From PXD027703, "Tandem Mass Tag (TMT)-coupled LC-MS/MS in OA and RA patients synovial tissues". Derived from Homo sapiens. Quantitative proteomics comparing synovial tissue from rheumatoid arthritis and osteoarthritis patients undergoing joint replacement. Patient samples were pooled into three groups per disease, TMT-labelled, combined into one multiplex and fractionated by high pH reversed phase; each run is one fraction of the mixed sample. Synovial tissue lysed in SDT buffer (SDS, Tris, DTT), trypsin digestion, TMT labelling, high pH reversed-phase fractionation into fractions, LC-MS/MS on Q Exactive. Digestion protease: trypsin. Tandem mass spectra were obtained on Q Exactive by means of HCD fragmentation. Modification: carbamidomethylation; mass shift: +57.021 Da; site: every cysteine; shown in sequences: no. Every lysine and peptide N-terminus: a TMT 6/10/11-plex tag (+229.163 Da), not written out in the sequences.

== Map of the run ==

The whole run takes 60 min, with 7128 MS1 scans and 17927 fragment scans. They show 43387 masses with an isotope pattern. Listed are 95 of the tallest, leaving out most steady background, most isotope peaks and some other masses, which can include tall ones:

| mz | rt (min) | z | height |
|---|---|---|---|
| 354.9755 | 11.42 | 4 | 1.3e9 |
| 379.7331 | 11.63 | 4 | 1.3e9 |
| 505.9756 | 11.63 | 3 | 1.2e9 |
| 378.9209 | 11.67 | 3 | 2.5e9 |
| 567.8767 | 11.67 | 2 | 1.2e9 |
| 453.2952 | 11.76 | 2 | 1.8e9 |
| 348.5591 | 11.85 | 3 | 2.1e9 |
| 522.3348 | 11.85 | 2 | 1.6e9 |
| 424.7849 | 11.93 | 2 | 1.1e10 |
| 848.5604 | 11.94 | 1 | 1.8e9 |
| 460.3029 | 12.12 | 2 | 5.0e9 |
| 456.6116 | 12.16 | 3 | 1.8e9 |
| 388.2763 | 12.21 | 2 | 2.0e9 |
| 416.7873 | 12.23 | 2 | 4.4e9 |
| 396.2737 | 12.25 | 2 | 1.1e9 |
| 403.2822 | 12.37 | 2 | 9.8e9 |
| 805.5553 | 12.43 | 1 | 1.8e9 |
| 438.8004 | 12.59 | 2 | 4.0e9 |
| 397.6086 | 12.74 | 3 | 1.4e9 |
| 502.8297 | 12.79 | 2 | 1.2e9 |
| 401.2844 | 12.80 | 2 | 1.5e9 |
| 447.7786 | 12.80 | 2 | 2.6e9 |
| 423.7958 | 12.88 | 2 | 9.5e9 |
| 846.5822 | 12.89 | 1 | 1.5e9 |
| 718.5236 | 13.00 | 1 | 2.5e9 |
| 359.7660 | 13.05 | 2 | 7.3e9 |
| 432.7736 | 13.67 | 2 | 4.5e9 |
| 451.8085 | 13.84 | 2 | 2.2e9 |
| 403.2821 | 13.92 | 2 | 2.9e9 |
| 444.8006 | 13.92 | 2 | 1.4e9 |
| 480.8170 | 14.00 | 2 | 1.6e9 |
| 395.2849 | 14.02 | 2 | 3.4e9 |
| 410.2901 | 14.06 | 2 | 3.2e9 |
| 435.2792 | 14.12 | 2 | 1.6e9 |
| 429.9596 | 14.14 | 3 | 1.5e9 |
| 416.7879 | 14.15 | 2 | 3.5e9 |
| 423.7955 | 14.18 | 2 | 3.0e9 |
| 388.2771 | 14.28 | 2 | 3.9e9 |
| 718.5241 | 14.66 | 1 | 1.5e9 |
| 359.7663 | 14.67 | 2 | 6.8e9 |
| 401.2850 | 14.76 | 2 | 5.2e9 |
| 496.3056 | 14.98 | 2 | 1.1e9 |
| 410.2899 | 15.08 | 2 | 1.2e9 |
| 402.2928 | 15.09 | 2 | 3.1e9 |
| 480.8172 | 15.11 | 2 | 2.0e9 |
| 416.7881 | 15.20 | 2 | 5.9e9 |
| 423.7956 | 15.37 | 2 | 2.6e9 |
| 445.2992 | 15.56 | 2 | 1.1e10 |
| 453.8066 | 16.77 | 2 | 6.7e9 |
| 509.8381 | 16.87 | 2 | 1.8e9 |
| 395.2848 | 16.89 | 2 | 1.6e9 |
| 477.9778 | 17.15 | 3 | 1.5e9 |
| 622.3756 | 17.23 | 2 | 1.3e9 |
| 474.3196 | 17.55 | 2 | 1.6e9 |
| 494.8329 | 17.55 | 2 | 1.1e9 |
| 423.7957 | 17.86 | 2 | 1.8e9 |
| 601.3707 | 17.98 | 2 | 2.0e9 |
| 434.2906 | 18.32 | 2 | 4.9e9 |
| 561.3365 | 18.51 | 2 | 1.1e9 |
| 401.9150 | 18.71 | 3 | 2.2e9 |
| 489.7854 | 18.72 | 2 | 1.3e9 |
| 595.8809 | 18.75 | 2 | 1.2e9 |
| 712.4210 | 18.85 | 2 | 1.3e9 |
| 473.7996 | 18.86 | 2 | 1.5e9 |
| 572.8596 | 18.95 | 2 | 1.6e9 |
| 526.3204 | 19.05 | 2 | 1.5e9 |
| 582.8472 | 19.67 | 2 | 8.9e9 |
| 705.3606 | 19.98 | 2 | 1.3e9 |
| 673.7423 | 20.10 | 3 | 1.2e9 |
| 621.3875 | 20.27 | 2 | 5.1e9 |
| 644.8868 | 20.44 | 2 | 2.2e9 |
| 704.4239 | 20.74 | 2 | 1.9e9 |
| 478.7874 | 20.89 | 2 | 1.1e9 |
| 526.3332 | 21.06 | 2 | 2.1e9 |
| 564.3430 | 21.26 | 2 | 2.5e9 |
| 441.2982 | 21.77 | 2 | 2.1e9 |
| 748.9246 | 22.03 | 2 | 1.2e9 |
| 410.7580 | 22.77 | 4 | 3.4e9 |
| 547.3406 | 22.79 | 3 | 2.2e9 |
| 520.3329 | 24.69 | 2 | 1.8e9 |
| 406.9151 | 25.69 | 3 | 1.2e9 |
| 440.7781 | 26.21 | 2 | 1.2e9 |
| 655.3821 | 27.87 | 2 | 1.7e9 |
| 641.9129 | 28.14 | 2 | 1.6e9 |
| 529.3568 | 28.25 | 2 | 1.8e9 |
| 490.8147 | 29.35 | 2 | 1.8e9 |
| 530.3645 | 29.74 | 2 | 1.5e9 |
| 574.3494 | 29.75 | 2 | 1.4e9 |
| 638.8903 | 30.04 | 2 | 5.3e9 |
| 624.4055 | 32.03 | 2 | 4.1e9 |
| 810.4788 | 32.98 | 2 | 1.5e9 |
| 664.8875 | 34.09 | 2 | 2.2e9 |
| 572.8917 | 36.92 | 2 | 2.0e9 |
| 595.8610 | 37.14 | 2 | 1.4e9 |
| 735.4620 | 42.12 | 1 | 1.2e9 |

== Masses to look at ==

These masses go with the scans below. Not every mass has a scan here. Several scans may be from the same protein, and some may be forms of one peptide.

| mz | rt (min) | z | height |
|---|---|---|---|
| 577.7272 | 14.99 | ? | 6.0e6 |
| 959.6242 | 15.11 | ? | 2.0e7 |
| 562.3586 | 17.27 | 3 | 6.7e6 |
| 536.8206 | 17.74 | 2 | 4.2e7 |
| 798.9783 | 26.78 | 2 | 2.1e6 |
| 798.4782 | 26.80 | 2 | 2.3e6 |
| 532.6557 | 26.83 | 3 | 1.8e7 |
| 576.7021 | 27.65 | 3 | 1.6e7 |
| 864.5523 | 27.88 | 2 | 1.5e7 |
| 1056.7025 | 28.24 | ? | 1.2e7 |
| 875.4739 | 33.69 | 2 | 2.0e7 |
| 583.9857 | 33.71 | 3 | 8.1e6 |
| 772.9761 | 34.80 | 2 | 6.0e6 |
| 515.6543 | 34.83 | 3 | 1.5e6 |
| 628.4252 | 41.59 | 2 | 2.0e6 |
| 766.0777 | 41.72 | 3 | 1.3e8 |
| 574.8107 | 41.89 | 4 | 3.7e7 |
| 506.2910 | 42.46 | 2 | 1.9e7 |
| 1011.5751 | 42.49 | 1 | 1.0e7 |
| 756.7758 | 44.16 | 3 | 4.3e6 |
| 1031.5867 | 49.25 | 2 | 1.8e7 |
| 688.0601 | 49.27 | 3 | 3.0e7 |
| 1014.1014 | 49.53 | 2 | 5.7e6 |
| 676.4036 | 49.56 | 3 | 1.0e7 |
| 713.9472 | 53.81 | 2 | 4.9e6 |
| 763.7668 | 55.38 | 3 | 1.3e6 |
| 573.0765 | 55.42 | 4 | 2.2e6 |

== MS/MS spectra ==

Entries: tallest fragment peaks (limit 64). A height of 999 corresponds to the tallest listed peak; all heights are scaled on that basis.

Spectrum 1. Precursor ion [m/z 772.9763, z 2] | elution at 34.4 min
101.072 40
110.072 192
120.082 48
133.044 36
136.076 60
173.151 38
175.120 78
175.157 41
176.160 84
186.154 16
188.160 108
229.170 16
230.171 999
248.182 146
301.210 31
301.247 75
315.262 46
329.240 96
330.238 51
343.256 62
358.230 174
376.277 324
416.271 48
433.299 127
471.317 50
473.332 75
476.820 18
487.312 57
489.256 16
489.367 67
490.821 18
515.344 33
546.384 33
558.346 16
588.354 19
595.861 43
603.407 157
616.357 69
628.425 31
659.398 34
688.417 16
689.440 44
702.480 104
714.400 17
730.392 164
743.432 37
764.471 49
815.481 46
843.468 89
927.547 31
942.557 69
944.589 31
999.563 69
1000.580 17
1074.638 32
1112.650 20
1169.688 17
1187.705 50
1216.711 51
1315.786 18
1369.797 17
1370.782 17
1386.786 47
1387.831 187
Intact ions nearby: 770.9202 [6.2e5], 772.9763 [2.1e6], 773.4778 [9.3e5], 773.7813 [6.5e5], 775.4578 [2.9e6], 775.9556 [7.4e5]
Match: QLSGQLAELK
P(correct): 0.95
Source protein: Inositol 1,4,5-trisphosphate-gated calcium channel ITPR2 (ITPR2, Q14571)
Assignments:
101.072 40 imm Q
110.072 192 ?
120.082 48 ?
133.044 36 ?
136.076 60 ?
173.151 38 ?
175.120 78 ?
175.157 41 ?
176.160 84 ?
186.154 16 ?
188.160 108 ?
229.170 16 ?
230.171 999 whole tag
248.182 146 ?
301.210 31 ?
301.247 75 ?
315.262 46 ?
329.240 96 ?
330.238 51 a1+
343.256 62 ?
358.230 174 b1+
376.277 324 y1+
416.271 48 ?
433.299 127 ?
471.317 50 b2+
473.332 75 ?
476.820 18 ?
487.312 57 ?
489.256 16 ?
489.367 67 y2+
490.821 18 ?
515.344 33 ?
546.384 33 ?
558.346 16 b3+
588.354 19 ?
595.861 43 ?
603.407 157 ?
616.357 69 ?
628.425 31 ?
659.398 34 ?
688.417 16 ?
689.440 44 y4+
702.480 104 ?
714.400 17 ?
730.392 164 ?
743.432 37 b5+
764.471 49 prec-NH3++
815.481 46 ?
843.468 89 ?
927.547 31 b7+
942.557 69 ?
944.589 31 ?
999.563 69 ?
1000.580 17 ?
1074.638 32 y8+
1112.650 20 ?
1169.688 17 b9+
1187.705 50 ?
1216.711 51 ?
1315.786 18 ?
1369.797 17 ?
1370.782 17 ?
1386.786 47 ?
1387.831 187 ?
Probable co-eluting peptide: VSAENIVGIGK (2+), giving 416.271 is b2+, 433.299 is y2+, 487.312 is b3+, 546.384 is y3+, 603.407 is y4+, 730.392 is b5+, 999.563 is b8+, 1112.650 is b9+, 1216.711 is y10+

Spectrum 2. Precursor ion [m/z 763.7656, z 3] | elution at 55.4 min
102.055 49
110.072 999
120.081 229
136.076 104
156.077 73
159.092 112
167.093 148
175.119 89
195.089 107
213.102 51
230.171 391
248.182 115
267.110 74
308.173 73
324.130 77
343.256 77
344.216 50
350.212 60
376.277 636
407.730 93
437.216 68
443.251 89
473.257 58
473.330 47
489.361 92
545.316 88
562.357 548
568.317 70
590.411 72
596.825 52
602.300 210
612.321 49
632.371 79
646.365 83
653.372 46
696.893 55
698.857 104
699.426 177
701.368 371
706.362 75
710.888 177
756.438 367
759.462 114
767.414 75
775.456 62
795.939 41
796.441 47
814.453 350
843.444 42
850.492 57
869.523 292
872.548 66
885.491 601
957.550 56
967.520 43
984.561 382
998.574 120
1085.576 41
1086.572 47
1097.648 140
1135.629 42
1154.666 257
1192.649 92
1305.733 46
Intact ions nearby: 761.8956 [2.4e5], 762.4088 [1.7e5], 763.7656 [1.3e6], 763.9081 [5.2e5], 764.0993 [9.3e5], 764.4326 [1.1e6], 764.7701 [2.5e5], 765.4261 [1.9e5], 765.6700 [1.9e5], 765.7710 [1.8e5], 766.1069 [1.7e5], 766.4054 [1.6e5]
Match: NEEVLAVLGHELGHWK
P(correct): 0.99
Source protein: CAAX prenyl protease 1 homolog (ZMPSTE24, O75844)
Assignments:
102.055 49 imm E
110.072 999 imm H
120.081 229 ?
136.076 104 ?
156.077 73 ?
159.092 112 imm W
167.093 148 int(GH-CO)
175.119 89 ?
195.089 107 int(GH)
213.102 51 ?
230.171 391 whole tag
248.182 115 ?
267.110 74 int(HE)
308.173 73 int(LGH)
324.130 77 int(GHE)
343.256 77 ?
344.216 50 b1+
350.212 60 y3++
376.277 636 y1+
407.730 93 ?
437.216 68 int(LGHE)
443.251 89 ?
473.257 58 b2+
473.330 47 ?
489.361 92 ?
545.316 88 ?
562.357 548 y2+
568.317 70 y7++
590.411 72 ?
596.825 52 y8++
602.300 210 b3+
612.321 49 ?
632.371 79 ?
646.365 83 b10++
653.372 46 y9++
696.893 55 ?
698.857 104 ?
699.426 177 ?
701.368 371 b4+
706.362 75 ?
710.888 177 b11++
756.438 367 y4+
759.462 114 ?
767.414 75 ?
775.456 62 ?
795.939 41 b13++
796.441 47 b5-H2O+
814.453 350 b5+
843.444 42 ?
850.492 57 ?
869.523 292 y5+
872.548 66 ?
885.491 601 b6+
957.550 56 ?
967.520 43 ?
984.561 382 b7+
998.574 120 y6+
1085.576 41 ?
1086.572 47 ?
1097.648 140 b8+
1135.629 42 y7+
1154.666 257 b9+
1192.649 92 y8+
1305.733 46 y9+

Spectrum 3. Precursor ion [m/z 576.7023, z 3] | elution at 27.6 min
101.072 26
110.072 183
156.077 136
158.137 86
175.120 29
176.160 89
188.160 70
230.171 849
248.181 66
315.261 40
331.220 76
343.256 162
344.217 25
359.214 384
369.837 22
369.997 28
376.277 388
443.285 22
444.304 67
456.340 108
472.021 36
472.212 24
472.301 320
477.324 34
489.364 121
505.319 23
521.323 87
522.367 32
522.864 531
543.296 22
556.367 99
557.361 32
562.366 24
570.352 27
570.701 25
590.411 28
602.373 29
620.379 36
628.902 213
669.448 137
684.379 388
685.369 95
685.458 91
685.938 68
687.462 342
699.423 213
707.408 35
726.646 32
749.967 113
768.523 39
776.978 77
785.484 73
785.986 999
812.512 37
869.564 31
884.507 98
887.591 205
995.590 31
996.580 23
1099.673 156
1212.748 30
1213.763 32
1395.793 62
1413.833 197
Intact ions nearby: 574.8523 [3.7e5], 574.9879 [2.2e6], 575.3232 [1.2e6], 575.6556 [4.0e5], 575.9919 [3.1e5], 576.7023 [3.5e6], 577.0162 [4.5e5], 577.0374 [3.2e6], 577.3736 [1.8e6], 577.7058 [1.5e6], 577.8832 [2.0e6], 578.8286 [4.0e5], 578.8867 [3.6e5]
Match: ELPDKPTIK
P(correct): 0.99
Source protein: Myosin-binding protein C, fast-type (MYBPC2, Q14324)
Assignments:
101.072 26 ?
110.072 183 ?
156.077 136 ?
158.137 86 ?
175.120 29 ?
176.160 89 ?
188.160 70 ?
230.171 849 whole tag
248.181 66 ?
315.261 40 ?
331.220 76 a1+
343.256 162 ?
344.217 25 ?
359.214 384 b1+
369.837 22 ?
369.997 28 ?
376.277 388 y1+
443.285 22 ?
444.304 67 a2+
456.340 108 ?
472.021 36 ?
472.212 24 ?
472.301 320 b2+
477.324 34 ?
489.364 121 y2+
505.319 23 ?
521.323 87 b5++
522.367 32 ?
522.864 531 y5++
543.296 22 ?
556.367 99 int(KPT)
557.361 32 ?
562.366 24 ?
570.352 27 ?
570.701 25 prec-H2O+++
590.411 28 y3+
602.373 29 ?
620.379 36 b7++
628.902 213 y7++
669.448 137 y4-H2O+
684.379 388 b4+
685.369 95 ?
685.458 91 ?
685.938 68 ?
687.462 342 y4+
699.423 213 ?
707.408 35 ?
726.646 32 ?
749.967 113 ?
768.523 39 ?
776.978 77 ?
785.484 73 ?
785.986 999 ?
812.512 37 ?
869.564 31 ?
884.507 98 ?
887.591 205 ?
995.590 31 ?
996.580 23 ?
1099.673 156 ?
1212.748 30 ?
1213.763 32 ?
1395.793 62 ?
1413.833 197 ?

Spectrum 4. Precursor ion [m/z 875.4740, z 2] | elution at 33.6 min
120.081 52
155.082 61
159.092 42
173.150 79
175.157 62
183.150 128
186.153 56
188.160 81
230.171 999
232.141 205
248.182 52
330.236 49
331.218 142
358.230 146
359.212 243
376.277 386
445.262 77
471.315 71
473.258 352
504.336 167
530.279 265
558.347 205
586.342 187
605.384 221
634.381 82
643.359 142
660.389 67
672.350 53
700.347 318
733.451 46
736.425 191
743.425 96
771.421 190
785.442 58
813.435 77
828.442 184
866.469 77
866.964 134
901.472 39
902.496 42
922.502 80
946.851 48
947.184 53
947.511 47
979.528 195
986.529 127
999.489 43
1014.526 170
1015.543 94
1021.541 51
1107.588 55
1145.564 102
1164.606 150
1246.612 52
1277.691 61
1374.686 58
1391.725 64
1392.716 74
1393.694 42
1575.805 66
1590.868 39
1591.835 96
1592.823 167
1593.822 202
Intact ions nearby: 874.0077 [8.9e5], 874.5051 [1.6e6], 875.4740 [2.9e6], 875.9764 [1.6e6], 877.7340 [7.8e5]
Match: ENLGQGWMTQK
P(correct): 0.99
Source protein: Epoxide hydrolase 1 (EPHX1, P07099)
Assignments:
120.081 52 ?
155.082 61 ?
159.092 42 imm W
173.150 79 ?
175.157 62 ?
183.150 128 ?
186.153 56 ?
188.160 81 ?
230.171 999 whole tag
232.141 205 ?
248.182 52 ?
330.236 49 ?
331.218 142 a1+
358.230 146 ?
359.212 243 b1+
376.277 386 y1+
445.262 77 a2+
471.315 71 ?
473.258 352 b2+
504.336 167 y2+
530.279 265 ?
558.347 205 a3+
586.342 187 b3+
605.384 221 y3+
634.381 82 ?
643.359 142 b4+
660.389 67 ?
672.350 53 ?
700.347 318 ?
733.451 46 ?
736.425 191 y4+
743.425 96 a5+
771.421 190 b5+
785.442 58 ?
813.435 77 ?
828.442 184 b6+
866.469 77 prec-H2O++
866.964 134 prec-NH3++
901.472 39 ?
902.496 42 ?
922.502 80 y5+
946.851 48 ?
947.184 53 ?
947.511 47 ?
979.528 195 y6+
986.529 127 a7+
999.489 43 ?
1014.526 170 b7+
1015.543 94 ?
1021.541 51 ?
1107.588 55 y7+
1145.564 102 b8+
1164.606 150 y8+
1246.612 52 b9+
1277.691 61 y9+
1374.686 58 ?
1391.725 64 y10+
1392.716 74 y10+ M+1
1393.694 42 ?
1575.805 66 ?
1590.868 39 ?
1591.835 96 ?
1592.823 167 ?
1593.822 202 ?

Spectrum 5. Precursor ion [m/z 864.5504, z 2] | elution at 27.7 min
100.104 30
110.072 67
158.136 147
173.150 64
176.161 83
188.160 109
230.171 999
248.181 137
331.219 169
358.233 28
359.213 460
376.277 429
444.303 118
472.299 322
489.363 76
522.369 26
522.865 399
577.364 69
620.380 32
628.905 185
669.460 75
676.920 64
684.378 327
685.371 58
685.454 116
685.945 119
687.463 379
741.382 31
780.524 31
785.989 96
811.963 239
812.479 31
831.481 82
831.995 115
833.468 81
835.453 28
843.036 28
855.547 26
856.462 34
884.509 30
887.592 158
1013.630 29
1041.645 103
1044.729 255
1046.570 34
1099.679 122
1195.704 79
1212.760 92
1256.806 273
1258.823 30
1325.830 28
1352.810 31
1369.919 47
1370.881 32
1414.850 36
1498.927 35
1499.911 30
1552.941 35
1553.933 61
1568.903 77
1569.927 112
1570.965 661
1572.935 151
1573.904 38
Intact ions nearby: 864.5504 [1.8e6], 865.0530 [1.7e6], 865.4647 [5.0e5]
The same neutral mass as scan 3, at another charge and at about the same time. Shared peaks include that scan's b2+, b4+, b7++, y1+, y2+, y4+, y5++ and y7++.
Match: ELPDKPTIK
P(correct): 0.98
Source protein: Myosin-binding protein C, fast-type (MYBPC2, Q14324)
Assignments:
100.104 30 ?
110.072 67 ?
158.136 147 ?
173.150 64 ?
176.161 83 ?
188.160 109 ?
230.171 999 whole tag
248.181 137 ?
331.219 169 a1+
358.233 28 ?
359.213 460 b1+
376.277 429 y1+
444.303 118 a2+
472.299 322 b2+
489.363 76 y2+
522.369 26 ?
522.865 399 y5++
577.364 69 ?
620.380 32 b7++
628.905 185 y7++
669.460 75 y4-H2O+
676.920 64 b8++
684.378 327 b4+
685.371 58 ?
685.454 116 y8++
685.945 119 ?
687.463 379 y4+
741.382 31 ?
780.524 31 ?
785.989 96 ?
811.963 239 ?
812.479 31 ?
831.481 82 ?
831.995 115 ?
833.468 81 ?
835.453 28 ?
843.036 28 ?
855.547 26 prec-H2O++
856.462 34 ?
884.509 30 ?
887.592 158 ?
1013.630 29 ?
1041.645 103 b5+
1044.729 255 y5+
1046.570 34 ?
1099.679 122 ?
1195.704 79 ?
1212.760 92 ?
1256.806 273 y7+
1258.823 30 ?
1325.830 28 ?
1352.810 31 b8+
1369.919 47 ?
1370.881 32 ?
1414.850 36 ?
1498.927 35 ?
1499.911 30 ?
1552.941 35 ?
1553.933 61 ?
1568.903 77 ?
1569.927 112 ?
1570.965 661 ?
1572.935 151 ?
1573.904 38 ?

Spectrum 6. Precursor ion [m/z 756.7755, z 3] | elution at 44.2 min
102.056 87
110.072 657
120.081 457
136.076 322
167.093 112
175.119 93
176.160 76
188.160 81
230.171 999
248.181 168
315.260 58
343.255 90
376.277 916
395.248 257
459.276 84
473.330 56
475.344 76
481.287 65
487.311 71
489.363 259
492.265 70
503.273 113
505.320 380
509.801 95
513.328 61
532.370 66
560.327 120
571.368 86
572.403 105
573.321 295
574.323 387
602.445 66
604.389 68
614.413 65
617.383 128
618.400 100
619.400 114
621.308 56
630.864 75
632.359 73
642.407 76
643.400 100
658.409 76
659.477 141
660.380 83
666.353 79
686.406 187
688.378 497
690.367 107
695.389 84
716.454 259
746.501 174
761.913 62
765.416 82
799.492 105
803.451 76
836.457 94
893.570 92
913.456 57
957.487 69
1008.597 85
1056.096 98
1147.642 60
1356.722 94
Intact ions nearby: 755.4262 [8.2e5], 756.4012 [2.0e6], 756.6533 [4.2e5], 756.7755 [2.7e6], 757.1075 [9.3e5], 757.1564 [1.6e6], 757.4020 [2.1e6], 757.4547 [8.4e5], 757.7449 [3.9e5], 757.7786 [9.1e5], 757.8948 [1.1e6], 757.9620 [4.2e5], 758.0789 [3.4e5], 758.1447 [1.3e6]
Match: KSDTAGELDFSGLLK
P(correct): 0.99
Source protein: Myosin-binding protein C, fast-type (MYBPC2, Q14324)
Assignments:
102.056 87 imm E
110.072 657 ?
120.081 457 imm F
136.076 322 ?
167.093 112 ?
175.119 93 ?
176.160 76 ?
188.160 81 ?
230.171 999 whole tag
248.181 168 ?
315.260 58 ?
343.255 90 ?
376.277 916 y1+
395.248 257 b3++
459.276 84 ?
473.330 56 ?
475.344 76 ?
481.287 65 b5++
487.311 71 ?
489.363 259 y2+
492.265 70 ?
503.273 113 ?
505.320 380 ?
509.801 95 b6++
513.328 61 ?
532.370 66 ?
560.327 120 ?
571.368 86 ?
572.403 105 ?
573.321 295 ?
574.323 387 b7++
602.445 66 y3+
604.389 68 ?
614.413 65 ?
617.383 128 ?
618.400 100 ?
619.400 114 ?
621.308 56 ?
630.864 75 b8++
632.359 73 ?
642.407 76 ?
643.400 100 ?
658.409 76 ?
659.477 141 ?
660.380 83 ?
666.353 79 ?
686.406 187 ?
688.378 497 b9++
690.367 107 ?
695.389 84 ?
716.454 259 ?
746.501 174 y5+
761.913 62 b10++
765.416 82 ?
799.492 105 ?
803.451 76 ?
836.457 94 ?
893.570 92 y6+
913.456 57 ?
957.487 69 ?
1008.597 85 y7+
1056.096 98 ?
1147.642 60 b7+
1356.722 94 ?

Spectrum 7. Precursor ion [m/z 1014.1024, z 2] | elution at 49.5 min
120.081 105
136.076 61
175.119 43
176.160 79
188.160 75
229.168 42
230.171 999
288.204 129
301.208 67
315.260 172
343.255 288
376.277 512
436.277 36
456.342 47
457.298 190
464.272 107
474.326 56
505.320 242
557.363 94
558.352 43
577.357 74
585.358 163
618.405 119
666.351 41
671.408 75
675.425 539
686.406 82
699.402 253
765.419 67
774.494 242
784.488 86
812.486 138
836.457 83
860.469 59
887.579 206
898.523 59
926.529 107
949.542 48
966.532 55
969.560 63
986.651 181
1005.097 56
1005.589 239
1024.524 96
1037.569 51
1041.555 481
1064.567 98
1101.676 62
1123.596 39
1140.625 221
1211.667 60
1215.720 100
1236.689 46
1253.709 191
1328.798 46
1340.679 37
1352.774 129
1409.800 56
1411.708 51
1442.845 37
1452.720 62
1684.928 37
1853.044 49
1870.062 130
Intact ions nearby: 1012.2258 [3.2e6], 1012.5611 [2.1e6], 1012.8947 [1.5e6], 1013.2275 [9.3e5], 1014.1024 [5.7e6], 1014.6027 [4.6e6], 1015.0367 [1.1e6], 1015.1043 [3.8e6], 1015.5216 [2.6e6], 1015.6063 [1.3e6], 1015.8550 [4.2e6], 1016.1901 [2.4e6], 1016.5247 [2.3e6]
Match: LNQNLNDVLVGLEK
P(correct): 0.99
Source protein: Myc box-dependent-interacting protein 1 (BIN1, O00499)
Assignments:
120.081 105 ?
136.076 61 ?
175.119 43 ?
176.160 79 ?
188.160 75 ?
229.168 42 ?
230.171 999 whole tag
288.204 129 ?
301.208 67 ?
315.260 172 a1+
343.255 288 b1+
376.277 512 y1+
436.277 36 ?
456.342 47 ?
457.298 190 b2+
464.272 107 ?
474.326 56 ?
505.320 242 y2+
557.363 94 a3+
558.352 43 ?
577.357 74 ?
585.358 163 b3+
618.405 119 y3+
666.351 41 ?
671.408 75 a4+
675.425 539 y4+
686.406 82 ?
699.402 253 b4+
765.419 67 ?
774.494 242 y5+
784.488 86 a5+
812.486 138 b5+
836.457 83 ?
860.469 59 ?
887.579 206 y6+
898.523 59 ?
926.529 107 b6+
949.542 48 ?
966.532 55 ?
969.560 63 ?
986.651 181 y7+
1005.097 56 prec-H2O++
1005.589 239 prec-NH3++
1024.524 96 b7-NH3+
1037.569 51 ?
1041.555 481 b7+
1064.567 98 ?
1101.676 62 y8+
1123.596 39 b8-NH3+
1140.625 221 b8+
1211.667 60 ?
1215.720 100 y9+
1236.689 46 b9-NH3+
1253.709 191 b9+
1328.798 46 y10+
1340.679 37 ?
1352.774 129 b10+
1409.800 56 b11+
1411.708 51 ?
1442.845 37 y11+
1452.720 62 ?
1684.928 37 ?
1853.044 49 ?
1870.062 130 ?

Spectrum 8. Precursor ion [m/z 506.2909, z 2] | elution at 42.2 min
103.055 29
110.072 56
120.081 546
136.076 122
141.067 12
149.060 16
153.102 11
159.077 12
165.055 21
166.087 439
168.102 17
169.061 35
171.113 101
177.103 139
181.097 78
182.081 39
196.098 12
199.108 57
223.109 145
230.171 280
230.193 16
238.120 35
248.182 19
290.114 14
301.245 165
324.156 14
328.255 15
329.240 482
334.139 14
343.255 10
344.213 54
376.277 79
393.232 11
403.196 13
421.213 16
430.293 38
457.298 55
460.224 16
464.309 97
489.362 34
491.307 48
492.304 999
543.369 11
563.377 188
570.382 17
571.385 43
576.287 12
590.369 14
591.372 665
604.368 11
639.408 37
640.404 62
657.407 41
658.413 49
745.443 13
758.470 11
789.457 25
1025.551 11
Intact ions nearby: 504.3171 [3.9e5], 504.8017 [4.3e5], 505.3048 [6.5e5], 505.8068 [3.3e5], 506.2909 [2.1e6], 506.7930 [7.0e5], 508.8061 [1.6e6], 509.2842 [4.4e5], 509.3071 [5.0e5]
Match: VYVPTGF
P(correct): 0.98
Source protein: Epoxide hydrolase 1 (EPHX1, P07099)
Assignments:
103.055 29 ?
110.072 56 ?
120.081 546 imm F
136.076 122 imm Y
141.067 12 int(TG-H2O)
149.060 16 ?
153.102 11 ?
159.077 12 int(TG)
165.055 21 ?
166.087 439 y1+
168.102 17 ?
169.061 35 ?
171.113 101 int(PT-CO)
177.103 139 ?
181.097 78 int(PT-H2O)
182.081 39 ?
196.098 12 ?
199.108 57 int(PT)
223.109 145 y2+
230.171 280 whole tag
230.193 16 ?
238.120 35 ?
248.182 19 ?
290.114 14 ?
301.245 165 a1+
324.156 14 y3+
328.255 15 ?
329.240 482 b1+
334.139 14 ?
343.255 10 ?
344.213 54 ?
376.277 79 ?
393.232 11 ?
403.196 13 y4-H2O+
421.213 16 y4+
430.293 38 ?
457.298 55 ?
460.224 16 ?
464.309 97 a2+
489.362 34 ?
491.307 48 ?
492.304 999 b2+
543.369 11 ?
563.377 188 a3+
570.382 17 ?
571.385 43 ?
576.287 12 ?
590.369 14 ?
591.372 665 b3+
604.368 11 ?
639.408 37 ?
640.404 62 ?
657.407 41 ?
658.413 49 ?
745.443 13 ?
758.470 11 ?
789.457 25 ?
1025.551 11 ?

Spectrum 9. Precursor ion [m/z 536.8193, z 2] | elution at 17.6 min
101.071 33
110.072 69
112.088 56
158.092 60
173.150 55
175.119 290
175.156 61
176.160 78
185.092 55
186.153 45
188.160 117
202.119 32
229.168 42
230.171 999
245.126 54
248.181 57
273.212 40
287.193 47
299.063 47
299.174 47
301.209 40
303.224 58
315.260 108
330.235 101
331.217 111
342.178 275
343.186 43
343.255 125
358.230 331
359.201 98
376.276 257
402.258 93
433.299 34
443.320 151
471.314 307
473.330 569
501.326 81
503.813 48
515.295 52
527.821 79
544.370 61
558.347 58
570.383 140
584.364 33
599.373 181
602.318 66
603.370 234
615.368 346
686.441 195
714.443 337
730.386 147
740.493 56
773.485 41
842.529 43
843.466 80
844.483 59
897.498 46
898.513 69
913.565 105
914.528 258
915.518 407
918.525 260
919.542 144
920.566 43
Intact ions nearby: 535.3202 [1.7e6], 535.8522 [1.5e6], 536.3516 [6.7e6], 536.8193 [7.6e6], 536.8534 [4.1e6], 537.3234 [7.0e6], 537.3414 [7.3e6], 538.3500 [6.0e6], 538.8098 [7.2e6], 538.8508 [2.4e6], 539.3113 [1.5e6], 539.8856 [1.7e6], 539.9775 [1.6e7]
Match: LQSGVPSR
P(correct): 0.98
Source protein: Immunoglobulin kappa variable 1-6 (IGKV1-6, A0A0C4DH72) (or a close relative)
Assignments:
101.071 33 imm Q
110.072 69 ?
112.088 56 imm R-NH3
158.092 60 y1-NH3+
173.150 55 ?
175.119 290 y1+
175.156 61 ?
176.160 78 ?
185.092 55 ?
186.153 45 ?
188.160 117 ?
202.119 32 ?
229.168 42 ?
230.171 999 whole tag
245.126 54 y2-NH3+
248.181 57 ?
273.212 40 ?
287.193 47 ?
299.063 47 ?
299.174 47 ?
301.209 40 ?
303.224 58 ?
315.260 108 a1+
330.235 101 ?
331.217 111 ?
342.178 275 y3-NH3+
343.186 43 ?
343.255 125 b1+
358.230 331 ?
359.201 98 y3+
376.276 257 ?
402.258 93 ?
433.299 34 ?
443.320 151 a2+
471.314 307 b2+
473.330 569 ?
501.326 81 ?
503.813 48 ?
515.295 52 y5+
527.821 79 prec-H2O++
544.370 61 ?
558.347 58 b3+
570.383 140 ?
584.364 33 ?
599.373 181 ?
602.318 66 ?
603.370 234 ?
615.368 346 b4+
686.441 195 a5+
714.443 337 b5+
730.386 147 y7+
740.493 56 ?
773.485 41 ?
842.529 43 ?
843.466 80 ?
844.483 59 ?
897.498 46 ?
898.513 69 ?
913.565 105 ?
914.528 258 ?
915.518 407 ?
918.525 260 ?
919.542 144 ?
920.566 43 ?

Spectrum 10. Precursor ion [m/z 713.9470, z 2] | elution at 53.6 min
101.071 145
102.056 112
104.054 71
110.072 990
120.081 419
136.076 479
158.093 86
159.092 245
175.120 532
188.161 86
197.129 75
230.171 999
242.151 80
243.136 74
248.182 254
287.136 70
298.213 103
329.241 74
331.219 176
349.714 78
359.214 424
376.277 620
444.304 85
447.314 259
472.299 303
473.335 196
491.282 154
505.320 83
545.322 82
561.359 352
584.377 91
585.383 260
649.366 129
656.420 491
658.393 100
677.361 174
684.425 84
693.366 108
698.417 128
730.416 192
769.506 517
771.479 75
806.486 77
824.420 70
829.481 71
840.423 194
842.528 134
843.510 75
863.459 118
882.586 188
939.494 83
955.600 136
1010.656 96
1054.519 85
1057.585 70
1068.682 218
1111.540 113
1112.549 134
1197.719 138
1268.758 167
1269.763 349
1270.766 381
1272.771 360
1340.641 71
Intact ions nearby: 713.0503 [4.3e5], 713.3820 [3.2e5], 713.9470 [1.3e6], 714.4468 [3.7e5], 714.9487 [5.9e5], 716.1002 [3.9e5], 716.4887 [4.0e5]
Match: ELLALIQLER
P(correct): 0.99
Source protein: Extracellular matrix protein 1 (ECM1, Q16610)
Assignments:
101.071 145 imm Q
102.056 112 imm E
104.054 71 ?
110.072 990 ?
120.081 419 ?
136.076 479 ?
158.093 86 y1-NH3+
159.092 245 ?
175.120 532 y1+
188.161 86 ?
197.129 75 ?
230.171 999 whole tag
242.151 80 ?
243.136 74 ?
248.182 254 ?
287.136 70 y2-NH3+
298.213 103 int(LLA)
329.241 74 ?
331.219 176 a1+
349.714 78 ?
359.214 424 b1+
376.277 620 ?
444.304 85 a2+
447.314 259 ?
472.299 303 b2+
473.335 196 ?
491.282 154 ?
505.320 83 ?
545.322 82 ?
561.359 352 ?
584.377 91 ?
585.383 260 b3+
649.366 129 ?
656.420 491 b4+
658.393 100 y5+
677.361 174 ?
684.425 84 ?
693.366 108 ?
698.417 128 ?
730.416 192 ?
769.506 517 b5+
771.479 75 y6+
806.486 77 ?
824.420 70 ?
829.481 71 ?
840.423 194 ?
842.528 134 ?
843.510 75 ?
863.459 118 ?
882.586 188 b6+
939.494 83 ?
955.600 136 y8+
1010.656 96 b7+
1054.519 85 ?
1057.585 70 ?
1068.682 218 y9+
1111.540 113 ?
1112.549 134 ?
1197.719 138 ?
1268.758 167 ?
1269.763 349 ?
1270.766 381 ?
1272.771 360 ?
1340.641 71 ?

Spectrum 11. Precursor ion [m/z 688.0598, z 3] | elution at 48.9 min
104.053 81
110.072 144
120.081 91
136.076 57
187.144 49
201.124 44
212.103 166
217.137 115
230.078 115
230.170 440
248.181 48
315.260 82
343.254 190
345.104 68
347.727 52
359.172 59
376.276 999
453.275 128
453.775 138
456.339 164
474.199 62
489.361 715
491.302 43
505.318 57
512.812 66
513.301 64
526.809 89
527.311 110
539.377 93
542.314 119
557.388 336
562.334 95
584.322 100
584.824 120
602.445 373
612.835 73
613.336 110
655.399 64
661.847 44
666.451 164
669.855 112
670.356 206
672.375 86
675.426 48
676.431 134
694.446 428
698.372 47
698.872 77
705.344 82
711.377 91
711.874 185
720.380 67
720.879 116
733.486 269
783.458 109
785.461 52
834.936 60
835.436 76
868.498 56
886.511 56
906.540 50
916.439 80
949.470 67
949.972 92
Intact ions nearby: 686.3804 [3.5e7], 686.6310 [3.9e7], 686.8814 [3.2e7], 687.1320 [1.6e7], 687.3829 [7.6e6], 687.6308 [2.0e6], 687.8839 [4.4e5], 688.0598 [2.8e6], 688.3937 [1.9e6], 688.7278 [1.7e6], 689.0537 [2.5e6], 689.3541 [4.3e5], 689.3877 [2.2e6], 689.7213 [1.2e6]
Match: SPAGLQVLNDYLADK
P(correct): 0.99
Source protein: Elongation factor 1-beta (EEF1B2, P24534)
Assignments:
104.053 81 ?
110.072 144 ?
120.081 91 ?
136.076 57 imm Y
187.144 49 ?
201.124 44 ?
212.103 166 ?
217.137 115 ?
230.078 115 ?
230.170 440 whole tag
248.181 48 ?
315.260 82 ?
343.254 190 ?
345.104 68 ?
347.727 52 ?
359.172 59 ?
376.276 999 y1+
453.275 128 ?
453.775 138 ?
456.339 164 ?
474.199 62 ?
489.361 715 ?
491.302 43 y2+
505.318 57 ?
512.812 66 ?
513.301 64 ?
526.809 89 ?
527.311 110 ?
539.377 93 ?
542.314 119 b4+
557.388 336 ?
562.334 95 ?
584.322 100 ?
584.824 120 ?
602.445 373 ?
612.835 73 ?
613.336 110 ?
655.399 64 b5+
661.847 44 ?
666.451 164 ?
669.855 112 ?
670.356 206 ?
672.375 86 ?
675.426 48 y4+
676.431 134 ?
694.446 428 ?
698.372 47 ?
698.872 77 ?
705.344 82 ?
711.377 91 ?
711.874 185 ?
720.380 67 ?
720.879 116 ?
733.486 269 ?
783.458 109 b6+
785.461 52 ?
834.936 60 ?
835.436 76 ?
868.498 56 ?
886.511 56 ?
906.540 50 ?
916.439 80 ?
949.470 67 ?
949.972 92 ?

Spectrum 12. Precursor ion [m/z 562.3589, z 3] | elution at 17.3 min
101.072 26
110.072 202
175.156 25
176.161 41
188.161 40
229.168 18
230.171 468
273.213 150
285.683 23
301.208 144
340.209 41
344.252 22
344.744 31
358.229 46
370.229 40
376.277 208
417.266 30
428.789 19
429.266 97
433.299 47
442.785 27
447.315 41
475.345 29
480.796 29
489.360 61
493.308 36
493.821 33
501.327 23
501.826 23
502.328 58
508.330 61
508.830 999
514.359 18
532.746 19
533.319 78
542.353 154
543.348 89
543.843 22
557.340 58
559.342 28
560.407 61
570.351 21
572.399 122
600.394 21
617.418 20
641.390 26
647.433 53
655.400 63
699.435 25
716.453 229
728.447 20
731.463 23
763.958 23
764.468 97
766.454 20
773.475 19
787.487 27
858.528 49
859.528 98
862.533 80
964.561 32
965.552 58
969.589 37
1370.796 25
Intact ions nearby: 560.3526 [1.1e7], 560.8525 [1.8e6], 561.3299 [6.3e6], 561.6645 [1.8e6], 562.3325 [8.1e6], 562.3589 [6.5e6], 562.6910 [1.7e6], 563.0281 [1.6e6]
Match: EKPATQPVK
P(correct): 0.90
Source protein: Dystrophin (DMD, P11532)
Assignments:
101.072 26 imm Q
110.072 202 ?
175.156 25 ?
176.161 41 ?
188.161 40 ?
229.168 18 ?
230.171 468 whole tag
273.213 150 ?
285.683 23 ?
301.208 144 ?
340.209 41 ?
344.252 22 ?
344.744 31 ?
358.229 46 ?
370.229 40 ?
376.277 208 y1+
417.266 30 ?
428.789 19 ?
429.266 97 ?
433.299 47 ?
442.785 27 b4++
447.315 41 ?
475.345 29 y2+
480.796 29 ?
489.360 61 ?
493.308 36 b5++
493.821 33 ?
501.327 23 ?
501.826 23 ?
502.328 58 ?
508.330 61 ?
508.830 999 ?
514.359 18 ?
532.746 19 ?
533.319 78 ?
542.353 154 ?
543.348 89 ?
543.843 22 ?
557.340 58 b6++
559.342 28 ?
560.407 61 ?
570.351 21 ?
572.399 122 y3+
600.394 21 ?
617.418 20 ?
641.390 26 ?
647.433 53 ?
655.400 63 b8++
699.435 25 ?
716.453 229 ?
728.447 20 ?
731.463 23 ?
763.958 23 ?
764.468 97 ?
766.454 20 ?
773.475 19 ?
787.487 27 ?
858.528 49 ?
859.528 98 ?
862.533 80 ?
964.561 32 ?
965.552 58 ?
969.589 37 y7+
1370.796 25 ?

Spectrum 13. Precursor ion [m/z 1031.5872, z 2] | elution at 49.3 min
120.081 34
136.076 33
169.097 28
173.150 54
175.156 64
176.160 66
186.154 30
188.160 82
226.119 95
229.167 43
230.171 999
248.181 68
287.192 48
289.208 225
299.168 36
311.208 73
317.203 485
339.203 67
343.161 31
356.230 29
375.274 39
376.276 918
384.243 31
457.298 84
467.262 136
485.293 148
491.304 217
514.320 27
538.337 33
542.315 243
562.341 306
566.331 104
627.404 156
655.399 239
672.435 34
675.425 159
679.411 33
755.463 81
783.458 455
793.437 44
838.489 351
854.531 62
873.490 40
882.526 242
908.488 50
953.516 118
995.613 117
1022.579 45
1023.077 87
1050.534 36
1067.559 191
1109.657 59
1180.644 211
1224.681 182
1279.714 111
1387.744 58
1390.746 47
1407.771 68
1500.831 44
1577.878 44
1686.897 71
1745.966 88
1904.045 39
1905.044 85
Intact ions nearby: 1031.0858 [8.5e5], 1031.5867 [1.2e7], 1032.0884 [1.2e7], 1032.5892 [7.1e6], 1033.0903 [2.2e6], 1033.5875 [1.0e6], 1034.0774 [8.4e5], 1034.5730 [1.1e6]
Same neutral mass as scan 11, at another charge and at about the same time. The peaks in common include that scan's b4+, b5+, b6+, y1+, y2+ and y4+.
Match: SPAGLQVLNDYLADK
P(correct): 0.99
Source protein: Elongation factor 1-beta (EEF1B2, P24534)
Assignments:
120.081 34 ?
136.076 33 imm Y
169.097 28 int(PA)
173.150 54 ?
175.156 64 ?
176.160 66 ?
186.154 30 ?
188.160 82 ?
226.119 95 int(PAG)
229.167 43 ?
230.171 999 whole tag
248.181 68 ?
287.192 48 ?
289.208 225 a1+
299.168 36 ?
311.208 73 ?
317.203 485 b1+
339.203 67 int(PAGL)
343.161 31 int(LND)
356.230 29 ?
375.274 39 ?
376.276 918 y1+
384.243 31 ?
457.298 84 a3+
467.262 136 int(PAGLQ)
485.293 148 b3+
491.304 217 y2+
514.320 27 a4+
538.337 33 ?
542.315 243 b4+
562.341 306 y3+
566.331 104 int(PAGLQV)
627.404 156 a5+
655.399 239 b5+
672.435 34 ?
675.425 159 y4+
679.411 33 ?
755.463 81 a6+
783.458 455 b6+
793.437 44 ?
838.489 351 y5+
854.531 62 a7+
873.490 40 y14++
882.526 242 b7+
908.488 50 ?
953.516 118 y6+
995.613 117 b8+
1022.579 45 prec-H2O++
1023.077 87 prec-NH3++
1050.534 36 y7-NH3+
1067.559 191 y7+
1109.657 59 b9+
1180.644 211 y8+
1224.681 182 b10+
1279.714 111 y9+
1387.744 58 b11+
1390.746 47 y10-NH3+
1407.771 68 y10+
1500.831 44 b12+
1577.878 44 y12+
1686.897 71 b14+
1745.966 88 y14+
1904.045 39 ?
1905.044 85 ?

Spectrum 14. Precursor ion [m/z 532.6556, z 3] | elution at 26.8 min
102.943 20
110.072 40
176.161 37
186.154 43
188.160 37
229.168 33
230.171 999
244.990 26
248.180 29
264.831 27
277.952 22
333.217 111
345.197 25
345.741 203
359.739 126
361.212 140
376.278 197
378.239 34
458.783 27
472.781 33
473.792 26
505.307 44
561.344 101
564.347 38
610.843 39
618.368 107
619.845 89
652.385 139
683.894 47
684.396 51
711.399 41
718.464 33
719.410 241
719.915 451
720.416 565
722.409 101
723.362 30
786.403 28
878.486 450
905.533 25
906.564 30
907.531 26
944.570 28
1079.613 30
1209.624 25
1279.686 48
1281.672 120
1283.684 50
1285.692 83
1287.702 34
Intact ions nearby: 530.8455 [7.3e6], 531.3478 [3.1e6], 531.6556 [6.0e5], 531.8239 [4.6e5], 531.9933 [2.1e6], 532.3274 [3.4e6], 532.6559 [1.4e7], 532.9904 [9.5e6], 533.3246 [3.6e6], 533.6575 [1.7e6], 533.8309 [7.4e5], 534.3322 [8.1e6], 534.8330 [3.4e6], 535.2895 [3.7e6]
Match: MKPEFEK
P(correct): 0.85
Source protein: Protein disulfide-isomerase A5 (PDIA5, Q14554)
Assignments:
102.943 20 ?
110.072 40 ?
176.161 37 ?
186.154 43 ?
188.160 37 ?
229.168 33 ?
230.171 999 whole tag
244.990 26 ?
248.180 29 ?
264.831 27 ?
277.952 22 ?
333.217 111 a1+
345.197 25 ?
345.741 203 ?
359.739 126 b2++
361.212 140 b1+
376.278 197 y1+
378.239 34 ?
458.783 27 ?
472.781 33 b4++
473.792 26 ?
505.307 44 ?
561.344 101 ?
564.347 38 ?
610.843 39 b6++
618.368 107 y6++
619.845 89 ?
652.385 139 y3+
683.894 47 ?
684.396 51 ?
711.399 41 ?
718.464 33 b2+
719.410 241 ?
719.915 451 ?
720.416 565 ?
722.409 101 ?
723.362 30 ?
786.403 28 ?
878.486 450 y5+
905.533 25 ?
906.564 30 ?
907.531 26 ?
944.570 28 b4+
1079.613 30 ?
1209.624 25 ?
1279.686 48 ?
1281.672 120 ?
1283.684 50 ?
1285.692 83 ?
1287.702 34 ?

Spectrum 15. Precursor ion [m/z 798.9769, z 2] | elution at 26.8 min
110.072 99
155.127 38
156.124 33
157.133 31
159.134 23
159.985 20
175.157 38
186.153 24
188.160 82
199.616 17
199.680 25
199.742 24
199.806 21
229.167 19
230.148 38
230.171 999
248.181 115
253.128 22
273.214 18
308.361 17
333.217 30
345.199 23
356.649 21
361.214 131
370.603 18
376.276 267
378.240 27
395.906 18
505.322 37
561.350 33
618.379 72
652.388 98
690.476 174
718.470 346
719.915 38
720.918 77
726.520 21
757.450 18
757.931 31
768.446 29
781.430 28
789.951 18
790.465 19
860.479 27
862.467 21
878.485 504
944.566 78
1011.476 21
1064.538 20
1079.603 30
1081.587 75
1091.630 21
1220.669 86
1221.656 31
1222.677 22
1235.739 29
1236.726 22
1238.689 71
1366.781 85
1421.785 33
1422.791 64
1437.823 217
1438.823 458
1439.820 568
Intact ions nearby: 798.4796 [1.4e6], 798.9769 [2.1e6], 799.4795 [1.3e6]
Match: MKPEFEK picked at isotope +1
P(correct): 0.99
Source protein: Protein disulfide-isomerase A5 (PDIA5, Q14554)
Assignments:
110.072 99 ?
155.127 38 ?
156.124 33 ?
157.133 31 ?
159.134 23 ?
159.985 20 ?
175.157 38 ?
186.153 24 ?
188.160 82 ?
199.616 17 ?
199.680 25 ?
199.742 24 ?
199.806 21 ?
229.167 19 ?
230.148 38 ?
230.171 999 whole tag
248.181 115 ?
253.128 22 ?
273.214 18 ?
308.361 17 ?
333.217 30 a1+
345.199 23 ?
356.649 21 ?
361.214 131 b1+
370.603 18 ?
376.276 267 y1+
378.240 27 ?
395.906 18 ?
505.322 37 y2+
561.350 33 ?
618.379 72 y6++
652.388 98 y3+
690.476 174 a2+
718.470 346 b2+
719.915 38 ?
720.918 77 ?
726.520 21 ?
757.450 18 ?
757.931 31 ?
768.446 29 ?
781.430 28 y4+
789.951 18 ?
790.465 19 ?
860.479 27 y5-H2O+
862.467 21 ?
878.485 504 y5+
944.566 78 b4+
1011.476 21 ?
1064.538 20 ?
1079.603 30 ?
1081.587 75 ?
1091.630 21 b5+
1220.669 86 b6+
1221.656 31 ?
1222.677 22 ?
1235.739 29 y6+
1236.726 22 ?
1238.689 71 ?
1366.781 85 ?
1421.785 33 ?
1422.791 64 ?
1437.823 217 ?
1438.823 458 ?
1439.820 568 ?

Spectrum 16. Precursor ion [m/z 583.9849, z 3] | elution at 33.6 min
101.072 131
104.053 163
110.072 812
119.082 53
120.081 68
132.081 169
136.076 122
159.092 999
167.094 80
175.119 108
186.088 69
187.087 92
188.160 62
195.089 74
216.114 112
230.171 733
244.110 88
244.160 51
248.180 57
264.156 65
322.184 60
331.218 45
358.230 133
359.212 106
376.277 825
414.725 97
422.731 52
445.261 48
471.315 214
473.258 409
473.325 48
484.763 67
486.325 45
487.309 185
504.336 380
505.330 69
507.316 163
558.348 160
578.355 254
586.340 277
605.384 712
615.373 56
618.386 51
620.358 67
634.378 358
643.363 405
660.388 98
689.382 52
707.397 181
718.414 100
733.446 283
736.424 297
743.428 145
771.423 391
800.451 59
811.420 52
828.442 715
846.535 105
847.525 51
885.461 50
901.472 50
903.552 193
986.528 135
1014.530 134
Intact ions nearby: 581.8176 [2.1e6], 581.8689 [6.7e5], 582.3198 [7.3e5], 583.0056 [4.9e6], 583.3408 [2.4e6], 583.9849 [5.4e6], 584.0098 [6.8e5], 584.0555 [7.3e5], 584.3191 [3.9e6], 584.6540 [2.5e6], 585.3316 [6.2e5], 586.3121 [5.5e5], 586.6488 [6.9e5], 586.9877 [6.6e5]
Same neutral mass as scan 4, in a different charge state and at about the same time. The peaks in common include that scan's b4+, b5+, b6+, b7+, y1+, y2+, y3+ and y4+.
Match: ENLGQGWMTQK
P(correct): 0.99
Source protein: Epoxide hydrolase 1 (EPHX1, P07099)
Assignments:
101.072 131 imm Q
104.053 163 imm M
110.072 812 ?
119.082 53 ?
120.081 68 ?
132.081 169 ?
136.076 122 ?
159.092 999 imm W
167.094 80 ?
175.119 108 ?
186.088 69 int(GQ)
187.087 92 ?
188.160 62 ?
195.089 74 ?
216.114 112 int(GW-CO)
230.171 733 whole tag
244.110 88 int(GW)
244.160 51 y2-NH3++
248.180 57 ?
264.156 65 ?
322.184 60 ?
331.218 45 a1+
358.230 133 ?
359.212 106 b1+
376.277 825 y1+
414.725 97 ?
422.731 52 ?
445.261 48 a2+
471.315 214 ?
473.258 409 b2+
473.325 48 ?
484.763 67 ?
486.325 45 y2-H2O+
487.309 185 y2-NH3+
504.336 380 y2+
505.330 69 ?
507.316 163 ?
558.348 160 a3+
578.355 254 ?
586.340 277 b3+
605.384 712 y3+
615.373 56 a4+
618.386 51 ?
620.358 67 ?
634.378 358 ?
643.363 405 b4+
660.388 98 ?
689.382 52 ?
707.397 181 ?
718.414 100 y4-H2O+
733.446 283 ?
736.424 297 y4+
743.428 145 a5+
771.423 391 b5+
800.451 59 a6+
811.420 52 b6-NH3+
828.442 715 b6+
846.535 105 ?
847.525 51 ?
885.461 50 ?
901.472 50 ?
903.552 193 ?
986.528 135 a7+
1014.530 134 b7+
Probable co-eluting peptide: QLYVLGHEAMK (3+), giving 471.315 is b2+, 507.316 is y2+, 578.355 is y3+, 634.378 is b3+, 707.397 is y4+, 733.446 is b4+, 846.535 is b5+, 903.552 is b6+

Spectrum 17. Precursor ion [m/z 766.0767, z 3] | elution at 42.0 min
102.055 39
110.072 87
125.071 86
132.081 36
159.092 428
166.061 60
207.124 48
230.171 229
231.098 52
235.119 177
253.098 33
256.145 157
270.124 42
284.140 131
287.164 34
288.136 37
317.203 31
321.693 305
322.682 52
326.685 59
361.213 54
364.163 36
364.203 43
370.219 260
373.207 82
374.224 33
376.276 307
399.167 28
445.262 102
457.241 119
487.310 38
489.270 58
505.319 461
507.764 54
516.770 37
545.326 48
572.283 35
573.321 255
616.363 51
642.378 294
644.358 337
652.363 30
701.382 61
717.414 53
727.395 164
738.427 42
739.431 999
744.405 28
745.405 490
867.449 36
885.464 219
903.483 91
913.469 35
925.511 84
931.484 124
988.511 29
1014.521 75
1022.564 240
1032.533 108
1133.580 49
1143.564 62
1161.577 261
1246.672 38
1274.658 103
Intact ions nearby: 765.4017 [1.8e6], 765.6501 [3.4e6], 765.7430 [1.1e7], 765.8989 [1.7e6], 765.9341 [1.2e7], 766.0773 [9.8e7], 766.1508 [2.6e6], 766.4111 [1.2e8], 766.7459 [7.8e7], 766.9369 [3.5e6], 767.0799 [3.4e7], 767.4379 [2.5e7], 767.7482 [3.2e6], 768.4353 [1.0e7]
Match: SGAQATWTELPWPHEK
P(correct): 0.99
Source protein: Hemopexin (HPX, P02790)
Assignments:
102.055 39 imm E
110.072 87 imm H
125.071 86 ?
132.081 36 ?
159.092 428 imm W
166.061 60 ?
207.124 48 int(PH-CO)
230.171 229 whole tag
231.098 52 int(TE)
235.119 177 int(PH)
253.098 33 ?
256.145 157 int(PW-CO)
270.124 42 int(TW-H2O)
284.140 131 int(PW)
287.164 34 ?
288.136 37 int(TW)
317.203 31 b1+
321.693 305 y3++
322.682 52 ?
326.685 59 ?
361.213 54 y4-H2O++
364.163 36 int(PHE)
364.203 43 ?
370.219 260 y4++
373.207 82 ?
374.224 33 b2+
376.276 307 y1+
399.167 28 ?
445.262 102 b3+
457.241 119 ?
487.310 38 y2-H2O+
489.270 58 ?
505.319 461 y2+
507.764 54 ?
516.770 37 ?
545.326 48 a4+
572.283 35 ?
573.321 255 b4+
616.363 51 a5+
642.378 294 y3+
644.358 337 b5+
652.363 30 ?
701.382 61 ?
717.414 53 a6+
727.395 164 b6-H2O+
738.427 42 ?
739.431 999 y4+
744.405 28 ?
745.405 490 b6+
867.449 36 ?
885.464 219 ?
903.483 91 ?
913.469 35 b7-H2O+
925.511 84 y5+
931.484 124 b7+
988.511 29 ?
1014.521 75 b8-H2O+
1022.564 240 y6+
1032.533 108 b8+
1133.580 49 a9+
1143.564 62 b9-H2O+
1161.577 261 b9+
1246.672 38 y8-H2O+
1274.658 103 b10+

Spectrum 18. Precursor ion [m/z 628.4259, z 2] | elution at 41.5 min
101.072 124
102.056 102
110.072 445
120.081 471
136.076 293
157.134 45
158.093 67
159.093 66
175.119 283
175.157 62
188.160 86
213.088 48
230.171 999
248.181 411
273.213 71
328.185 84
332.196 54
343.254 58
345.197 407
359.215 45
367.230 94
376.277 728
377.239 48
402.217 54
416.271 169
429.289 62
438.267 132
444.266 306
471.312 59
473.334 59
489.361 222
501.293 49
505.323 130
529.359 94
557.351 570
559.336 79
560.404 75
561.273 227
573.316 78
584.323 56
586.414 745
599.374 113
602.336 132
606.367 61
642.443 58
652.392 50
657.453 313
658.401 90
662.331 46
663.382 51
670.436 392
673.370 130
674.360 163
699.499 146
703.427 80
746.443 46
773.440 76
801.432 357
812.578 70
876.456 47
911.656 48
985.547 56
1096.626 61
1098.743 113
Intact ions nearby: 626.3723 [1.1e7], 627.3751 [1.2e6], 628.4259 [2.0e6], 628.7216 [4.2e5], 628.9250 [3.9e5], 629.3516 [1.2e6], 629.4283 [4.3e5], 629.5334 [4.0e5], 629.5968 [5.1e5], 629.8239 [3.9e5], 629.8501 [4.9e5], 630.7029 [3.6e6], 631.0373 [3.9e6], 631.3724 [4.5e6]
Match: DVLLPLK
P(correct): 0.99
Source protein: Ubiquitin-conjugating enzyme E2 J1 (UBE2J1, Q9Y385)
Assignments:
101.072 124 ?
102.056 102 ?
110.072 445 ?
120.081 471 ?
136.076 293 ?
157.134 45 ?
158.093 67 ?
159.093 66 ?
175.119 283 ?
175.157 62 ?
188.160 86 ?
213.088 48 ?
230.171 999 whole tag
248.181 411 ?
273.213 71 ?
328.185 84 ?
332.196 54 ?
343.254 58 ?
345.197 407 b1+
359.215 45 ?
367.230 94 ?
376.277 728 y1+
377.239 48 ?
402.217 54 ?
416.271 169 a2+
429.289 62 ?
438.267 132 ?
444.266 306 b2+
471.312 59 ?
473.334 59 ?
489.361 222 y2+
501.293 49 ?
505.323 130 ?
529.359 94 a3+
557.351 570 b3+
559.336 79 ?
560.404 75 ?
561.273 227 ?
573.316 78 ?
584.323 56 ?
586.414 745 y3+
599.374 113 ?
602.336 132 ?
606.367 61 ?
642.443 58 a4+
652.392 50 ?
657.453 313 ?
658.401 90 ?
662.331 46 ?
663.382 51 ?
670.436 392 b4+
673.370 130 ?
674.360 163 ?
699.499 146 y4+
703.427 80 ?
746.443 46 ?
773.440 76 ?
801.432 357 ?
812.578 70 y5+
876.456 47 ?
911.656 48 y6+
985.547 56 ?
1096.626 61 ?
1098.743 113 ?

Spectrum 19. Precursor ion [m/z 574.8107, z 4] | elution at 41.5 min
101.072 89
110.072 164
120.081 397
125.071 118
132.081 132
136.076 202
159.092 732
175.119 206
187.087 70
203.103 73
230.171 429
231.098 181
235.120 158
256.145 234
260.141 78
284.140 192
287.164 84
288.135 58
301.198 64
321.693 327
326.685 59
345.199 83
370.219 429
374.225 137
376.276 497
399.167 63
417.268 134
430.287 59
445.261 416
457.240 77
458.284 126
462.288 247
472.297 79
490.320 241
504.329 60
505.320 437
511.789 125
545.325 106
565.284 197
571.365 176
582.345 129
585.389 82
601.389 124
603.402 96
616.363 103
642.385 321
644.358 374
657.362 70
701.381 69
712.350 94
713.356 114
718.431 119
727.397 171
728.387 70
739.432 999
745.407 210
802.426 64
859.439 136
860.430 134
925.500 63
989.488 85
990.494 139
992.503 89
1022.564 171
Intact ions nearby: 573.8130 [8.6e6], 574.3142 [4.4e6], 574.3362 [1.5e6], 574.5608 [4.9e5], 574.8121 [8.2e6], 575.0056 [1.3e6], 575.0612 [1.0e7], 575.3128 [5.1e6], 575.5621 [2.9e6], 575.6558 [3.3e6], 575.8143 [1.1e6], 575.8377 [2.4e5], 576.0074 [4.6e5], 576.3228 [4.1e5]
Same neutral mass as scan 17, at another charge. The peaks in common include scan 17's b5+, b6+, y1+, y2+, y3++, y4+, y4++ and y6+.
Match: SGAQATWTELPWPHEK
P(correct): 0.99
Source protein: Hemopexin (HPX, P02790)
Assignments:
101.072 89 imm Q
110.072 164 imm H
120.081 397 ?
125.071 118 ?
132.081 132 ?
136.076 202 ?
159.092 732 imm W
175.119 206 ?
187.087 70 ?
203.103 73 int(TE-CO)
230.171 429 whole tag
231.098 181 int(TE)
235.120 158 int(PH)
256.145 234 int(PW-CO)
260.141 78 int(TW-CO)
284.140 192 int(PW)
287.164 84 ?
288.135 58 int(TW)
301.198 64 ?
321.693 327 y3++
326.685 59 ?
345.199 83 ?
370.219 429 y4++
374.225 137 b2+
376.276 497 y1+
399.167 63 ?
417.268 134 a3+
430.287 59 ?
445.261 416 b3+
457.240 77 ?
458.284 126 ?
462.288 247 ?
472.297 79 ?
490.320 241 ?
504.329 60 ?
505.320 437 y2+
511.789 125 y6++
545.325 106 ?
565.284 197 ?
571.365 176 ?
582.345 129 ?
585.389 82 ?
601.389 124 ?
603.402 96 ?
616.363 103 a5+
642.385 321 ?
644.358 374 b5+
657.362 70 ?
701.381 69 ?
712.350 94 ?
713.356 114 ?
718.431 119 ?
727.397 171 b6-H2O+
728.387 70 ?
739.432 999 y4+
745.407 210 b6+
802.426 64 ?
859.439 136 ?
860.430 134 ?
925.500 63 ?
989.488 85 ?
990.494 139 ?
992.503 89 ?
1022.564 171 y6+

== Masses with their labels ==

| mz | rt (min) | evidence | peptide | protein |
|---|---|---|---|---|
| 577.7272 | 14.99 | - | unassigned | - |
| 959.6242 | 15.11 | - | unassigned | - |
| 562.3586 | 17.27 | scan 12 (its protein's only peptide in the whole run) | EKPATQPVK | DMD (rests on one peptide) |
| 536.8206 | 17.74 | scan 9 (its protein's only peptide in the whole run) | LQSGVPSR | IGKV1-6 (or a close relative) (rests on one peptide) |
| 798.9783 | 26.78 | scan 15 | MKPEFEK picked at isotope +1 | PDIA5 |
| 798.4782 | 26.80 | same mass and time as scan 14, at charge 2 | MKPEFEK | PDIA5 |
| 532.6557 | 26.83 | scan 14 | MKPEFEK | PDIA5 |
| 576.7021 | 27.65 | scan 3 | ELPDKPTIK | MYBPC2 |
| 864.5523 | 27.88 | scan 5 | ELPDKPTIK | MYBPC2 |
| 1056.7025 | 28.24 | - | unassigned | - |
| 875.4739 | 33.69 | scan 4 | ENLGQGWMTQK | EPHX1 |
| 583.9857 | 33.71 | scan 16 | ENLGQGWMTQK | EPHX1 |
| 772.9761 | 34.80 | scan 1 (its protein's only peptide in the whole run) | QLSGQLAELK | ITPR2 (rests on one peptide) |
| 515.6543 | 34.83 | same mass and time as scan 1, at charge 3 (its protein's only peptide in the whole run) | QLSGQLAELK | ITPR2 (rests on one peptide) |
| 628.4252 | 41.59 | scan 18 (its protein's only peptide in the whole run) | DVLLPLK | UBE2J1 (rests on one peptide) |
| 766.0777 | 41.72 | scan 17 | SGAQATWTELPWPHEK | HPX |
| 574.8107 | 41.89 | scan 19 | SGAQATWTELPWPHEK | HPX |
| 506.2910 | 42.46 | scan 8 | VYVPTGF | EPHX1 |
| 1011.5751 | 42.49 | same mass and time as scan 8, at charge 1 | VYVPTGF | EPHX1 |
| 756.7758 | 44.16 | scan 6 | KSDTAGELDFSGLLK | MYBPC2 |
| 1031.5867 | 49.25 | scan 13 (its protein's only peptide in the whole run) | SPAGLQVLNDYLADK | EEF1B2 (rests on one peptide) |
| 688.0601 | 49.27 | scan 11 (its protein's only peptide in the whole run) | SPAGLQVLNDYLADK | EEF1B2 (rests on one peptide) |
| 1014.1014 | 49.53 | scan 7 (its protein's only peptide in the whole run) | LNQNLNDVLVGLEK | BIN1 (rests on one peptide) |
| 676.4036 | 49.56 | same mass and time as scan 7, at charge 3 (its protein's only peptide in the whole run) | LNQNLNDVLVGLEK | BIN1 (rests on one peptide) |
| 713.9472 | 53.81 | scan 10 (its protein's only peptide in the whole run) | ELLALIQLER | ECM1 (rests on one peptide) |
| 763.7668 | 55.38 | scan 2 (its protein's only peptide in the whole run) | NEEVLAVLGHELGHWK | ZMPSTE24 (rests on one peptide) |
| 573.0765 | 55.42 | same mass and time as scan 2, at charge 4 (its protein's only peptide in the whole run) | NEEVLAVLGHELGHWK | ZMPSTE24 (rests on one peptide) |

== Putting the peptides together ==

- Scans 3, 5 and 6: 2 peptides of Myosin-binding protein C, fast-type (MYBPC2, Q14324). These scans cover residues 79-87 and 175-189 of its 1141 residues.
- Scans 4, 8 and 16: 2 peptides of Epoxide hydrolase 1 (EPHX1, P07099). These scans cover residues 376-386 and 392-398 of its 455 residues.